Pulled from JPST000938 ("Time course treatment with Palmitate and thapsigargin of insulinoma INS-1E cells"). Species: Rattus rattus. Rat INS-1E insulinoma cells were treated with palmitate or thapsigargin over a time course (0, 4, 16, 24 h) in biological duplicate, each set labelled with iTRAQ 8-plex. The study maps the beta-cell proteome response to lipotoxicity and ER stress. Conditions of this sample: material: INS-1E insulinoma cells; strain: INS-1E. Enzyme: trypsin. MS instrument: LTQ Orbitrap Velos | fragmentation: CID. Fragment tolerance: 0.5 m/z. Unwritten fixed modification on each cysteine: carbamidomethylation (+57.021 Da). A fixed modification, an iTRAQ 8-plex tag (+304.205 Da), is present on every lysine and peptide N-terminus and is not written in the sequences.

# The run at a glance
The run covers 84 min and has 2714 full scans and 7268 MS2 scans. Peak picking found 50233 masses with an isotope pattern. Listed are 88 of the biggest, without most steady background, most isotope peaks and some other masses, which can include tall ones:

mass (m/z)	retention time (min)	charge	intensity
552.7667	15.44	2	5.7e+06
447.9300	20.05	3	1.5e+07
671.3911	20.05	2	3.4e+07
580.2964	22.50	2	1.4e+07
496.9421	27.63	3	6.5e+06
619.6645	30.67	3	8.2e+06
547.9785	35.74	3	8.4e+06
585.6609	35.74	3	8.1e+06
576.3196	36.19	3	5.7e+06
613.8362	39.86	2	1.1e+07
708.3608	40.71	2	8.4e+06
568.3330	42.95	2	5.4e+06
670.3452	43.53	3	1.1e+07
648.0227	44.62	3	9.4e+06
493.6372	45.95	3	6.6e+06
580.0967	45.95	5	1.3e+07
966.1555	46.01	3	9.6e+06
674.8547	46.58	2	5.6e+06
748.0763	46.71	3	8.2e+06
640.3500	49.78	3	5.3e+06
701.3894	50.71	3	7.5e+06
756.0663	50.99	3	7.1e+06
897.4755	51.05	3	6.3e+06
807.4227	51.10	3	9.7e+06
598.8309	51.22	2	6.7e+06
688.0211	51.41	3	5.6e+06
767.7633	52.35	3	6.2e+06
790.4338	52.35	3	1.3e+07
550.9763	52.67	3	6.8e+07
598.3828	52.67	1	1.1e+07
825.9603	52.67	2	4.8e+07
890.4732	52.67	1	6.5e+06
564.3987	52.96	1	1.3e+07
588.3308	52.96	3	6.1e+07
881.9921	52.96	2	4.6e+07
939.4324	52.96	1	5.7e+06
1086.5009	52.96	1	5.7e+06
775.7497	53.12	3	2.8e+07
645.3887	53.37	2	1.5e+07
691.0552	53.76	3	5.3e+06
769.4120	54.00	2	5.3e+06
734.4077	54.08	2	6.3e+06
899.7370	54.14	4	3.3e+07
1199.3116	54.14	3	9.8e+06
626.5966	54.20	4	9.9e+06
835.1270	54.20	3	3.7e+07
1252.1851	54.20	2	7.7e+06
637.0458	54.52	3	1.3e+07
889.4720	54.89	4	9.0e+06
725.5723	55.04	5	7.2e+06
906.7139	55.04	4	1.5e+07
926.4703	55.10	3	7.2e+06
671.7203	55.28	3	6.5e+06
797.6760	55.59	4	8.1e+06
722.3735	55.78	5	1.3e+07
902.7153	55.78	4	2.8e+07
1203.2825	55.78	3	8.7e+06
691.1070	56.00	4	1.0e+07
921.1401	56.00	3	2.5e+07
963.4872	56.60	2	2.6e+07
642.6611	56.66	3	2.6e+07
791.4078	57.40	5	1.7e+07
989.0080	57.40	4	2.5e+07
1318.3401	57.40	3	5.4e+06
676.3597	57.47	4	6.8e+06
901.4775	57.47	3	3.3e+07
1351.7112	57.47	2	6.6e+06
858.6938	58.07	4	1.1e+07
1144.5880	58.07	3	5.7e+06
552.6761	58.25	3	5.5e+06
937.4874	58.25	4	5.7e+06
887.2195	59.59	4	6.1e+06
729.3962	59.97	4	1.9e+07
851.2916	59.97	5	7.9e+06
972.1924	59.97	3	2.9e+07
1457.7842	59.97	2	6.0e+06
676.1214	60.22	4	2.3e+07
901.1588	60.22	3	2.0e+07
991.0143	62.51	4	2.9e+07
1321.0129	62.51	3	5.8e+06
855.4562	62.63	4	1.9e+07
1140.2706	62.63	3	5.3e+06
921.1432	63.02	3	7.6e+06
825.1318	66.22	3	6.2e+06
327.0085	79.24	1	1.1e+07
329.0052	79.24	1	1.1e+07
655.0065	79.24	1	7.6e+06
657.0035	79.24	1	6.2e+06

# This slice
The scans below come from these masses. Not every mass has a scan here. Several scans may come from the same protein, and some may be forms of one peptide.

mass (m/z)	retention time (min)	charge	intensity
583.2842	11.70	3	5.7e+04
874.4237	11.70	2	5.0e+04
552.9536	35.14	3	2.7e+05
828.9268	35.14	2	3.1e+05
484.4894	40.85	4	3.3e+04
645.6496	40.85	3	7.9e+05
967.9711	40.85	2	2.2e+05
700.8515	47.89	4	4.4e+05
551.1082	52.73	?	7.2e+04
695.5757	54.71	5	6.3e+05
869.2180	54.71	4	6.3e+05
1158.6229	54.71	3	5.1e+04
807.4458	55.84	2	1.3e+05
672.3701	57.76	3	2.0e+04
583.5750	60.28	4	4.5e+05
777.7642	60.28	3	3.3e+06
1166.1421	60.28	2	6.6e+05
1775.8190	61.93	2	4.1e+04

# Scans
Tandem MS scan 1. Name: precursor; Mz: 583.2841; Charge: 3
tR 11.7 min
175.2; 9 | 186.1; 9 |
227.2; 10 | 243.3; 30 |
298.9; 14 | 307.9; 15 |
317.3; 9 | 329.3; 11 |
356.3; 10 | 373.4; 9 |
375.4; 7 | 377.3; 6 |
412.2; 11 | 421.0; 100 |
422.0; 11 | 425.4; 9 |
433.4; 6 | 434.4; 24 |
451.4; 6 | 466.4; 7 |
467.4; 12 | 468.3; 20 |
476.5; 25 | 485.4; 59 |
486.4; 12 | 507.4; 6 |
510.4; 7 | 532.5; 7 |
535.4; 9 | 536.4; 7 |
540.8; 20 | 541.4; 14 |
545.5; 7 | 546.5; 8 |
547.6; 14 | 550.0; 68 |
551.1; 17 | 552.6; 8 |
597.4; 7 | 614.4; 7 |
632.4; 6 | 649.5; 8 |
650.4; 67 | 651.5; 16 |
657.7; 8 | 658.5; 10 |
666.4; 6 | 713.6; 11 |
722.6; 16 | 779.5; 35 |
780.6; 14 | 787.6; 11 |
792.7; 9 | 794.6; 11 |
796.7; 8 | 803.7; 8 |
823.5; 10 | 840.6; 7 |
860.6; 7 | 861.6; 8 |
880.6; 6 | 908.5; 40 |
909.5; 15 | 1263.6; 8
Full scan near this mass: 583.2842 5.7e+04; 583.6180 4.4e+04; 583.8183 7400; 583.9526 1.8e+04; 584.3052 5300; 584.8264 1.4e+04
Peak assignments:
* 175.2 = y1
* 243.3 = y4^2+
* 614.4 = y5
* 307.9 = y5^2+
* 840.6 = y7
* 421.0 = y7^2+
* 550.0 = y9^2+
* 657.7 = y11^2+
* 434.4 = b1
* 535.4 = b2
* 650.4 = b3
* 779.5 = b4
* 908.5 = b5
* 1263.6 = b8
* 787.6 = b11^2+
* 467.4 = y4-H2O
* 468.3 = y4-NH3
* 597.4 = y5-NH3
* 823.5 = y7-NH3
* 476.5 = y8-H2O^2+
* 507.4 = a2
* 485.4 = y4 or y8^2+
* 651.5 = b3 M+1
* 780.6 = b4 M+1
* 909.5 = b5 M+1
Best match: ETDEEPEEPGRR
Conf.: confident
Protein: Beta-secretase 1 (Bace1, P56819, Rattus norvegicus)

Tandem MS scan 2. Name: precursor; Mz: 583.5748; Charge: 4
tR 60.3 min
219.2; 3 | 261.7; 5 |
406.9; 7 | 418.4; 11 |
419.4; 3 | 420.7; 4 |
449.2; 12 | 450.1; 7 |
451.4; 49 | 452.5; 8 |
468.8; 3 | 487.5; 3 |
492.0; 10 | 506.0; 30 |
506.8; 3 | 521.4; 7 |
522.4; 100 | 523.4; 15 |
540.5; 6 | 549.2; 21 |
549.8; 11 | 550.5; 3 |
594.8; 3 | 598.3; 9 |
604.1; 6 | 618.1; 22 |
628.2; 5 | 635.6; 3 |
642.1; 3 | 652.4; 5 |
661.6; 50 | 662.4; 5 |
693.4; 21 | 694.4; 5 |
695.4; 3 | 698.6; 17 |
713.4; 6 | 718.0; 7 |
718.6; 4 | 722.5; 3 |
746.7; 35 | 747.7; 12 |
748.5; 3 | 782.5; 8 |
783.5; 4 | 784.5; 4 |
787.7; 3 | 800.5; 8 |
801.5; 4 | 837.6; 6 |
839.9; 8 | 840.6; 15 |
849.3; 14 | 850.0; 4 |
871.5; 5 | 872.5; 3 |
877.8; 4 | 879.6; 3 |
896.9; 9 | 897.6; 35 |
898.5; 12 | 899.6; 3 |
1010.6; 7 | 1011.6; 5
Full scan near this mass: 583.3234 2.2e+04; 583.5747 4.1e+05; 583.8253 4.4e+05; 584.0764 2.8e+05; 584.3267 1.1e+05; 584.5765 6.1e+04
Peak assignments:
* 451.4 = y1
* 522.4 = y2
* 635.6 = y3
* 722.5 = y4
* 837.6 = y5
* 468.8 = y6^2+
* 618.1 = y9^2+
* 661.6 = y10^2+
* 718.0 = y11^2+
* 746.7 = y12^2+
* 418.4 = b1
* 693.4 = b3
* 897.6 = b5
* 1010.6 = b6
* 506.0 = b6^2+
* 698.6 = b10^2+
* 849.3 = b13^2+
* 879.6 = b5-H2O
* 452.5 = y1 M+1
* 523.4 = y2 M+1
* 694.4 = b3 M+1
* 898.5 = b5 M+1
* 1011.6 = b6 M+1
Best match: LCDFGISGQLVDSIAK
Conf.: confident
Protein: mitogen-activated protein kinase kinase (Map2k4, A0ABK0L269, Rattus norvegicus)

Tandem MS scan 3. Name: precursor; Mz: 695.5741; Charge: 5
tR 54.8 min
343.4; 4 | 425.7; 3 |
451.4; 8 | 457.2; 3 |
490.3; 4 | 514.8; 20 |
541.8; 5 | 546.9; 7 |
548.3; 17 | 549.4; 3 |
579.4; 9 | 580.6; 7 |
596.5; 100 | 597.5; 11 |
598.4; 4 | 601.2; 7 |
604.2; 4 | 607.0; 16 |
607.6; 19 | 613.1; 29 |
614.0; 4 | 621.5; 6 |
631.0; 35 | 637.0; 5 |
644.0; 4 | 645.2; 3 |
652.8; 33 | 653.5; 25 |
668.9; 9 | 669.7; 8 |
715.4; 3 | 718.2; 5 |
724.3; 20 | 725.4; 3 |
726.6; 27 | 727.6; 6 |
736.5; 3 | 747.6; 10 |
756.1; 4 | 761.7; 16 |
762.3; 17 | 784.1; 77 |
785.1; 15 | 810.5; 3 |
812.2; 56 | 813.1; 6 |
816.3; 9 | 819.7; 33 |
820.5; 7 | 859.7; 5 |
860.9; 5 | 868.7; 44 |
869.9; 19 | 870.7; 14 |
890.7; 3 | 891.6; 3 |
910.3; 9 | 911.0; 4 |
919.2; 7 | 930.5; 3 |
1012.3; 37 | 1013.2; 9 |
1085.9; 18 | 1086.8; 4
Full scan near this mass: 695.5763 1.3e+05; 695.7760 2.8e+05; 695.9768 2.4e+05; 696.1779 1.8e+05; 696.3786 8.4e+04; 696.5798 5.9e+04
Peak assignments:
* 451.4 = y1
* 548.3 = y2
* 514.8 = y6^2+
* 596.5 = y7^2+
* 652.8 = y8^2+
* 726.6 = y9^2+
* 784.1 = y10^2+
* 819.7 = y11^2+
* 490.3 = b3^2+
* 747.6 = b8^2+
* 812.2 = b9^2+
* 868.7 = b10^2+
* 919.2 = b11^2+
* 1012.3 = b13^2+
* 1085.9 = b14^2+
* 910.3 = b11-H2O^2+
* 549.4 = y2 M+1
Best match: KIEIDNGDELTADFLYDEVHPK
Conf.: confident
Protein: Twinfilin-1 (Twf1, Q5RJR2, Rattus norvegicus)

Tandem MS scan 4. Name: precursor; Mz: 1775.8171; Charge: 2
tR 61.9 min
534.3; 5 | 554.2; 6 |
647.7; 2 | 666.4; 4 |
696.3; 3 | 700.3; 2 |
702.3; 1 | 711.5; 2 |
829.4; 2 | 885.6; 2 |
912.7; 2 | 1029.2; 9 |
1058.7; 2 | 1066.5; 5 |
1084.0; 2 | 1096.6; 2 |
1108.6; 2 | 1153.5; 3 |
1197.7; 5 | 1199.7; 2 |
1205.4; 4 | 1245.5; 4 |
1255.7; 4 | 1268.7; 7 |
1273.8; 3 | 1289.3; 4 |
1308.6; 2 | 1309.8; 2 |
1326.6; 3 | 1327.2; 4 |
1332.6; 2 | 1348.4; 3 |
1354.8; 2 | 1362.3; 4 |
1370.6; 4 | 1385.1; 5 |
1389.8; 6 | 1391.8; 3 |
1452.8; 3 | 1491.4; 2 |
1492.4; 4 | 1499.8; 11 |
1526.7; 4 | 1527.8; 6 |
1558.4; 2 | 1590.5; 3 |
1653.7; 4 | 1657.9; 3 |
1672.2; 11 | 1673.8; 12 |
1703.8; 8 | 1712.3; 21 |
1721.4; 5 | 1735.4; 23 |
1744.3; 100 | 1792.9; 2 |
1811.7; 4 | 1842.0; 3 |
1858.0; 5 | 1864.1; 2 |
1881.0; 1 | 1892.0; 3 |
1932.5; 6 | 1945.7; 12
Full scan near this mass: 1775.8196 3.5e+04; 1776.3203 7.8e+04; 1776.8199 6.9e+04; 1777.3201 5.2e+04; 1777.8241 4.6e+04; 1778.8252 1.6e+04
Peak assignments: no assignments
Best match: unknown

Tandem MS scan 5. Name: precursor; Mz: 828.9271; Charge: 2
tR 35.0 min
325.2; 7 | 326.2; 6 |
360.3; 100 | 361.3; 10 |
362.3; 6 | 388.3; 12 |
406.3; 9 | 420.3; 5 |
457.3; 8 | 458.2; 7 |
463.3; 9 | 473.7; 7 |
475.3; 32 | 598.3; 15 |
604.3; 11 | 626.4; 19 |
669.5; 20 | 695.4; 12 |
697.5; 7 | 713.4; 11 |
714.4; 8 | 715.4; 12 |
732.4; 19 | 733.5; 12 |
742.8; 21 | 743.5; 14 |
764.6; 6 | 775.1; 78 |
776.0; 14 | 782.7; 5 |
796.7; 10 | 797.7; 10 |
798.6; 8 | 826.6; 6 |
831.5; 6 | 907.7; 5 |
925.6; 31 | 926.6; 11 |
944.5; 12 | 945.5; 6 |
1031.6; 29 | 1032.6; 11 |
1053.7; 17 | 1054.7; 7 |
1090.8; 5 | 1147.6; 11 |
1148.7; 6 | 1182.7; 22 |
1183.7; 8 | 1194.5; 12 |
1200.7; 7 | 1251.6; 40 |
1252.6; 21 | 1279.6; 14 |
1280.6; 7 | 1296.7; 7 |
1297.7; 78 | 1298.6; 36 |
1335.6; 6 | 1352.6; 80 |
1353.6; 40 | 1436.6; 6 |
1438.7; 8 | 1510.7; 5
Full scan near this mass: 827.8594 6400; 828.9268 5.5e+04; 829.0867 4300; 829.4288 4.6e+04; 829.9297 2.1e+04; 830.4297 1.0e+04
Peak assignments:
* 360.3 = y3
* 475.3 = y4
* 604.3 = y5
* 732.4 = y6
* 831.5 = y7
* 944.5 = y8
* 1031.6 = y9
* 1194.5 = y10
* 1251.6 = y11
* 406.3 = b1
* 463.3 = b2
* 626.4 = b3
* 713.4 = b4
* 826.6 = b5
* 925.6 = b6
* 1053.7 = b7
* 1182.7 = b8
* 1297.7 = b9
* 457.3 = y4-H2O
* 715.4 = y6-NH3
* 695.4 = b4-H2O
* 907.7 = b6-H2O
* 1279.6 = b9-H2O
* 598.3 = a3 or y10^2+
* 361.3 = y3 M+1
* 733.5 = y6 M+1
* 926.6 = b6 M+1
* 945.5 = y8 M+1
* 1032.6 = y9 M+1
* 1054.7 = b7 M+1
* 1183.7 = b8 M+1
* 1252.6 = y11 M+1
* 1298.6 = b9 M+1
Best match: TGYSLVQEN(deam)GQR
Conf.: confident
Protein: APOBEC1 complementation factor (A1cf, Q923K9, Rattus norvegicus)

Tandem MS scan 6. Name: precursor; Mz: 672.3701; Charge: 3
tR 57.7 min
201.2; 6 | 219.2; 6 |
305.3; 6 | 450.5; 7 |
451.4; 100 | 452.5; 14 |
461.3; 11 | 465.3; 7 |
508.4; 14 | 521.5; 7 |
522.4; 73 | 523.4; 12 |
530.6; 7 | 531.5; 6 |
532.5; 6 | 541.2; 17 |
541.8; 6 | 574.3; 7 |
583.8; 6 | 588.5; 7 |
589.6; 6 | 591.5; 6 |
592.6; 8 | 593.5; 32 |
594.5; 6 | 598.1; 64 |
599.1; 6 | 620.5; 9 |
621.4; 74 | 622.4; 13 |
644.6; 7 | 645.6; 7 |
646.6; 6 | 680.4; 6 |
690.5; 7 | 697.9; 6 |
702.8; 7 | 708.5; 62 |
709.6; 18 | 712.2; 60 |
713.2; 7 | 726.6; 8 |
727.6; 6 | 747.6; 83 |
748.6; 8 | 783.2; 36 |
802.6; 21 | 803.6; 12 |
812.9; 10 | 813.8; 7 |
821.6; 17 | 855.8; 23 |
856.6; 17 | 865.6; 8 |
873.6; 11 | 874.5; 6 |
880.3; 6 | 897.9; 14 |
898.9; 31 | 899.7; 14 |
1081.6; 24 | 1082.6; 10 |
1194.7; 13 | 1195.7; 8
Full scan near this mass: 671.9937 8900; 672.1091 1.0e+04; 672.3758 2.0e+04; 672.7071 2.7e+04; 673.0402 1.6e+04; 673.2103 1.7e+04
Peak assignments:
* 451.4 = y1
* 522.4 = y2
* 593.5 = y3
* 708.5 = y4
* 821.6 = y5
* 465.3 = b1
* 621.4 = b3
* 865.6 = b5
* 1081.6 = b7
* 541.2 = b7^2+
* 1194.7 = b8
* 598.1 = b8^2+
* 712.2 = b10^2+
* 783.2 = b12^2+
* 747.6 = y11^2+ or b11^2+
* 452.5 = y1 M+1
* 523.4 = y2 M+1
* 594.5 = y3 M+1
* 622.4 = b3 M+1
* 709.6 = y4 M+1
* 1082.6 = b7 M+1
* 1195.7 = b8 M+1
Best match: CGVPFTDLLDAAK
Conf.: confident
Protein: AMP deaminase 2 (Ampd2, Q02356, Rattus norvegicus)

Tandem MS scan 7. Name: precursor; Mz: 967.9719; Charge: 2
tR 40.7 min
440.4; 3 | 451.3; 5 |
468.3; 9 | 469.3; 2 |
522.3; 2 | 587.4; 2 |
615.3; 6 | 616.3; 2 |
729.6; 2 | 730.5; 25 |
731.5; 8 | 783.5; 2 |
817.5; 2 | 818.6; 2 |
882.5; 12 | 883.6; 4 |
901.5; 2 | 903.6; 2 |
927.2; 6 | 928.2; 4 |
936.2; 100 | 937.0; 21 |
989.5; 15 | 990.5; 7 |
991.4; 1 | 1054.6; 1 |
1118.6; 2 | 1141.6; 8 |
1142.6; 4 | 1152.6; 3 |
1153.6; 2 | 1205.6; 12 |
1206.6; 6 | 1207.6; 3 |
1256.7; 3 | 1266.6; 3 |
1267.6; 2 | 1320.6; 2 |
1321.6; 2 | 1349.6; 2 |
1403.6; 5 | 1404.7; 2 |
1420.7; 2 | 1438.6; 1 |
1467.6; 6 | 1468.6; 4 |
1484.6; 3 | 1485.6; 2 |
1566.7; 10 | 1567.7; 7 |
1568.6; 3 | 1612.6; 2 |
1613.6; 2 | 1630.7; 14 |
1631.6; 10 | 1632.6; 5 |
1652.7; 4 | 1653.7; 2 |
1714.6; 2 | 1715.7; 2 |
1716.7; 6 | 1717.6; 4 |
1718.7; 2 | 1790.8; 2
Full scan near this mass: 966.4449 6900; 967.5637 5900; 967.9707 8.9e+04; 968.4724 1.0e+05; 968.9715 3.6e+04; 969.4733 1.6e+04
Peak assignments:
* 451.3 = y1
* 522.3 = y2
* 1205.6 = y8
* 1320.6 = y9
* 468.3 = b1
* 615.3 = b2
* 730.5 = b3
* 817.5 = b4
* 989.5 = b6
* 1152.6 = b7
* 1266.6 = b8
* 1484.6 = b10
* 440.4 = a1
* 587.4 = a2
* 469.3 = b1 M+1
* 616.3 = b2 M+1
* 731.5 = b3 M+1
* 990.5 = b6 M+1
* 1153.6 = b7 M+1
* 1206.6 = y8 M+1
* 1267.6 = b8 M+1
* 1321.6 = y9 M+1
* 1485.6 = b10 M+1
Best match: YFDSGDYNM(ox)AK
Conf.: confident
Protein: Alpha-endosulfine (Ensa, P60841, Rattus norvegicus) (or a close relative)

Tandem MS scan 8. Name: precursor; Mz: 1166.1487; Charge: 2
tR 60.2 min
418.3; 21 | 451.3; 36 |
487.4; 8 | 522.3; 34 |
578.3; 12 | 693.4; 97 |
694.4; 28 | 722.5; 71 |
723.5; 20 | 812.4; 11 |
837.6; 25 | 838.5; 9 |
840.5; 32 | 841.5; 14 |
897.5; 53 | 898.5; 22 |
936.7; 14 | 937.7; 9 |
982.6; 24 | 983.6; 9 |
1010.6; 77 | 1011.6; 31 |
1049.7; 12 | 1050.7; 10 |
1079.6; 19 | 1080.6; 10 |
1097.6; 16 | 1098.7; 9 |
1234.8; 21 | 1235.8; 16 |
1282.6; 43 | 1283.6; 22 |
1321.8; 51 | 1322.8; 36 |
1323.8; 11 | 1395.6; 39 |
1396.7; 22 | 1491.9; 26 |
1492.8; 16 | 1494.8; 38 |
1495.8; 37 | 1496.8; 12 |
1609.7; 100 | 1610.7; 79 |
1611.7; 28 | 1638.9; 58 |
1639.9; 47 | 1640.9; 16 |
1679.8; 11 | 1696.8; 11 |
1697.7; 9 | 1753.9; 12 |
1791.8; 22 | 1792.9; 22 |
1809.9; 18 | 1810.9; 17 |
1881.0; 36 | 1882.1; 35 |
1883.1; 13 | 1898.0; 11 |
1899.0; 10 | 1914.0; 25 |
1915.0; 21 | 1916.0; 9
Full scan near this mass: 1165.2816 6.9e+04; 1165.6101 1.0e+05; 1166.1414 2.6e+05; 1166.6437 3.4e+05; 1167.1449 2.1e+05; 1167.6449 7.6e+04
The same neutral mass as scan 2, in a different charge state and at about the same time. Recurring here: that scan's b1, b3, b5, b6, y1, y2, y4 and y5.
Peak assignments:
* 451.3 = y1
* 522.3 = y2
* 722.5 = y4
* 837.6 = y5
* 936.7 = y6
* 1049.7 = y7
* 1234.8 = y9
* 1321.8 = y10
* 1491.9 = y12
* 1638.9 = y13
* 1753.9 = y14
* 1914.0 = y15
* 418.3 = b1
* 578.3 = b2
* 693.4 = b3
* 840.5 = b4
* 897.5 = b5
* 1010.6 = b6
* 1097.6 = b7
* 1282.6 = b9
* 1395.6 = b10
* 1494.8 = b11
* 1609.7 = b12
* 1696.8 = b13
* 1809.9 = b14
* 1881.0 = b15
* 1079.6 = b7-H2O
* 1679.8 = b13-NH3
* 1791.8 = b14-H2O
* 812.4 = a4
* 982.6 = a6
* 694.4 = b3 M+1
* 723.5 = y4 M+1
* 838.5 = y5 M+1
* 841.5 = b4 M+1
* 898.5 = b5 M+1
* 937.7 = y6 M+1
* 1011.6 = b6 M+1
* 1080.6 = b7-H2O M+1
* 1098.7 = b7 M+1
* 1235.8 = y9 M+1
* 1283.6 = b9 M+1
* 1322.8 = y10 M+1
* 1396.7 = b10 M+1
* 1492.8 = y12 M+1
* 1495.8 = b11 M+1
* 1610.7 = b12 M+1
* 1639.9 = y13 M+1
* 1697.7 = b13 M+1
* 1810.9 = b14 M+1
* 1882.1 = b15 M+1
* 1915.0 = y15 M+1
Best match: LCDFGISGQLVDSIAK
Conf.: confident
Protein: mitogen-activated protein kinase kinase (Map2k4, A0ABK0L269, Rattus norvegicus)

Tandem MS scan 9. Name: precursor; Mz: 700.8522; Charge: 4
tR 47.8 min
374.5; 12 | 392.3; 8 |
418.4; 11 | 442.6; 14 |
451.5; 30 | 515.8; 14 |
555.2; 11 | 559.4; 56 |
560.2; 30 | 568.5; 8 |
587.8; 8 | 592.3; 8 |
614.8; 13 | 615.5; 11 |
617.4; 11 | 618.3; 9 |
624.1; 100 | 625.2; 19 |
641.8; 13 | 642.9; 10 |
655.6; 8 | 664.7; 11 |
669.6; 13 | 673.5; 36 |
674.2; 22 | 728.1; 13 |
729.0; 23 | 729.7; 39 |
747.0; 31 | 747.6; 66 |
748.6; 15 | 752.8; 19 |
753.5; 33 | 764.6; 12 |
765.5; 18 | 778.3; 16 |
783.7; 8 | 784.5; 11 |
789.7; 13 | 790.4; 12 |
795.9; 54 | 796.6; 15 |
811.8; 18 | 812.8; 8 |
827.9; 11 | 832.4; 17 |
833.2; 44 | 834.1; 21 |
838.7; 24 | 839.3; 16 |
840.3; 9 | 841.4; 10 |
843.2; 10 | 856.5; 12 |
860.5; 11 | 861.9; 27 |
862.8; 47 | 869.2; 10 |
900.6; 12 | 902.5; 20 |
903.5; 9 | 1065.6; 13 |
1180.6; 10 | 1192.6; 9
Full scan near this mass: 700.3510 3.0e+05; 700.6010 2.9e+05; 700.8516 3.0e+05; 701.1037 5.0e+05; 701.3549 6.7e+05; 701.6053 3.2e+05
Peak assignments: no assignments
Best match: none found

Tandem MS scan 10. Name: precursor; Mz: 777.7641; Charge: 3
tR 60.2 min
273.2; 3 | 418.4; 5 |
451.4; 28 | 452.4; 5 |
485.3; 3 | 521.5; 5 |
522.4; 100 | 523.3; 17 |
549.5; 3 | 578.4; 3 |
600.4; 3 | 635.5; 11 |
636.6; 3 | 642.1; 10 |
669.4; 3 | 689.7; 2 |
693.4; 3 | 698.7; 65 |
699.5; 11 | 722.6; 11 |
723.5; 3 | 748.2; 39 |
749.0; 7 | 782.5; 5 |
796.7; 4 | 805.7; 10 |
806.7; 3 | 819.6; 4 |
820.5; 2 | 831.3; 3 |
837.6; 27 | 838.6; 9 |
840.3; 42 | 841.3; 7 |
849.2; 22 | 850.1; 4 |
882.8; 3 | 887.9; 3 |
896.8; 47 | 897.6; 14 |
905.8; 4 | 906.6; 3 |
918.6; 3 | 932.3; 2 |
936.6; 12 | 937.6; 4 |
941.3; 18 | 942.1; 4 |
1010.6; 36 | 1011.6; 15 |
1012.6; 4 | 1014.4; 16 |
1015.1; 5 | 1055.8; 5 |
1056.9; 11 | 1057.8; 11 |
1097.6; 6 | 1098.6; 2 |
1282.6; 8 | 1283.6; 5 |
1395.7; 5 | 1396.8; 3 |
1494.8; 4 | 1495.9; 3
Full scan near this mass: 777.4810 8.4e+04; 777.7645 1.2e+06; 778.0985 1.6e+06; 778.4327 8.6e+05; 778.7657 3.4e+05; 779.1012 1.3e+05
Same neutral mass as scan 2, in a different charge state and at about the same time. Recurring here: scan 2's b6, b10^2+, b13^2+, y1, y2, y3, y4 and y5.
Peak assignments:
* 451.4 = y1
* 522.4 = y2
* 635.5 = y3
* 722.6 = y4
* 837.6 = y5
* 936.6 = y6
* 418.4 = b1
* 578.4 = b2
* 693.4 = b3
* 1010.6 = b6
* 1097.6 = b7
* 1282.6 = b9
* 642.1 = b9^2+
* 1395.7 = b10
* 698.7 = b10^2+
* 1494.8 = b11
* 748.2 = b11^2+
* 805.7 = b12^2+
* 849.2 = b13^2+
* 941.3 = b15^2+
* 819.6 = y5-H2O
* 918.6 = y6-H2O
* 896.8 = b14-H2O^2+
* 840.3 = b13-H2O^2+ or b4
* 452.4 = y1 M+1
* 523.3 = y2 M+1
* 636.6 = y3 M+1
* 723.5 = y4 M+1
* 838.6 = y5 M+1
* 937.6 = y6 M+1
* 1011.6 = b6 M+1
* 1098.6 = b7 M+1
* 1283.6 = b9 M+1
* 1396.8 = b10 M+1
* 1495.9 = b11 M+1
Best match: LCDFGISGQLVDSIAK
Conf.: confident
Protein: mitogen-activated protein kinase kinase (Map2k4, A0ABK0L269, Rattus norvegicus)

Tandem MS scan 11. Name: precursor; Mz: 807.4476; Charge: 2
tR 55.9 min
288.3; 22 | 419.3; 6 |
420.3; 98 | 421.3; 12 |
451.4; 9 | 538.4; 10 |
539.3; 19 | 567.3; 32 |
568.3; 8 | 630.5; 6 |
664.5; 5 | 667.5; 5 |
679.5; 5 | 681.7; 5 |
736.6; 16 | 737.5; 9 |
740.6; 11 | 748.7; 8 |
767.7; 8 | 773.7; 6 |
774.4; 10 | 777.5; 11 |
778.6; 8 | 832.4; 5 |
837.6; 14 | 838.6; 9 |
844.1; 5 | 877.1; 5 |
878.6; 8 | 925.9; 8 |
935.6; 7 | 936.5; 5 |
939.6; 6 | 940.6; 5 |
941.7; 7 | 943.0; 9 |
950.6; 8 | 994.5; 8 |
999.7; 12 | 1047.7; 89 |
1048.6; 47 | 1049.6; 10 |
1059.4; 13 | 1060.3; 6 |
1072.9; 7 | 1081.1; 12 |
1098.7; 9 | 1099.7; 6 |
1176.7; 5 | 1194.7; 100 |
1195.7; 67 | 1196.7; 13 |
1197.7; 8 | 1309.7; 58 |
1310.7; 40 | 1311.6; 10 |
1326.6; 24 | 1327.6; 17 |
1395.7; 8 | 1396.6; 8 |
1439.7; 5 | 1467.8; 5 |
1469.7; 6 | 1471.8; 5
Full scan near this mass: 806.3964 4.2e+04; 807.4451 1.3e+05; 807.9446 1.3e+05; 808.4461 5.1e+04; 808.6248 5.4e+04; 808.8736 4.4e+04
Peak assignments:
* 288.3 = y2
* 679.5 = y5
* 736.6 = y6
* 837.6 = y7
* 419.3 = y7^2+
* 950.6 = y8
* 1047.7 = y9
* 1194.7 = y10
* 420.3 = b1
* 567.3 = b2
* 664.5 = b3
* 777.5 = b4
* 878.6 = b5
* 935.6 = b6
* 1098.7 = b7
* 1326.6 = b9
* 1439.7 = b10
* 1176.7 = y10-H2O
* 539.3 = a2
* 421.3 = b1 M+1
* 568.3 = b2 M+1
* 737.5 = y6 M+1
* 838.6 = y7 M+1
* 936.5 = b6 M+1
* 1048.6 = y9 M+1
* 1099.7 = b7 M+1
* 1195.7 = y10 M+1
* 1327.6 = b9 M+1
Best match: DFPLTGYVELR
Conf.: confident
Protein: NADH dehydrogenase [ubiquinone] iron-sulfur protein 3, mitochondrial (Ndufs3, D3ZG43, Rattus norvegicus)

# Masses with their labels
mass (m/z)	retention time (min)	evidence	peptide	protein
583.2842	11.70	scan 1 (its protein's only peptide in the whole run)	ETDEEPEEPGRR	Bace1 (rests on one peptide)
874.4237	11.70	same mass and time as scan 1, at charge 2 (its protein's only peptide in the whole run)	ETDEEPEEPGRR	Bace1 (rests on one peptide)
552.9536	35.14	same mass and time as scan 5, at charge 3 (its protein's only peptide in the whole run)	TGYSLVQEN(deam)GQR	A1cf (rests on one peptide)
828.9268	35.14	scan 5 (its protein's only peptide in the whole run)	TGYSLVQEN(deam)GQR	A1cf (rests on one peptide)
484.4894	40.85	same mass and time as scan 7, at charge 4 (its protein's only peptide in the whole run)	YFDSGDYNM(ox)AK	Ensa (or a close relative) (rests on one peptide)
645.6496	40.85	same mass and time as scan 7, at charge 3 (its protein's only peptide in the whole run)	YFDSGDYNM(ox)AK	Ensa (or a close relative) (rests on one peptide)
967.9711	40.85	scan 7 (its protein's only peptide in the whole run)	YFDSGDYNM(ox)AK	Ensa (or a close relative) (rests on one peptide)
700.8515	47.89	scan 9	no label	-
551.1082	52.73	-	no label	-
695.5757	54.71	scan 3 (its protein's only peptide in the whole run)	KIEIDNGDELTADFLYDEVHPK	Twf1 (rests on one peptide)
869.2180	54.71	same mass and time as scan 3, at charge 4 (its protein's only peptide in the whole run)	KIEIDNGDELTADFLYDEVHPK	Twf1 (rests on one peptide)
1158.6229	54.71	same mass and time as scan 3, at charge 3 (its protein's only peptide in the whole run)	KIEIDNGDELTADFLYDEVHPK	Twf1 (rests on one peptide)
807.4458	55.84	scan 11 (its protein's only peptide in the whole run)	DFPLTGYVELR	Ndufs3 (rests on one peptide)
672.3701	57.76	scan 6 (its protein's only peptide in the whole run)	CGVPFTDLLDAAK	Ampd2 (rests on one peptide)
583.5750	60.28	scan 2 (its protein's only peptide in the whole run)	LCDFGISGQLVDSIAK	Map2k4 (rests on one peptide)
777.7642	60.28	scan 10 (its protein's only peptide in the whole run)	LCDFGISGQLVDSIAK	Map2k4 (rests on one peptide)
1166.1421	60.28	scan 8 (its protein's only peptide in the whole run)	LCDFGISGQLVDSIAK	Map2k4 (rests on one peptide)
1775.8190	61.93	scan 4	no label	-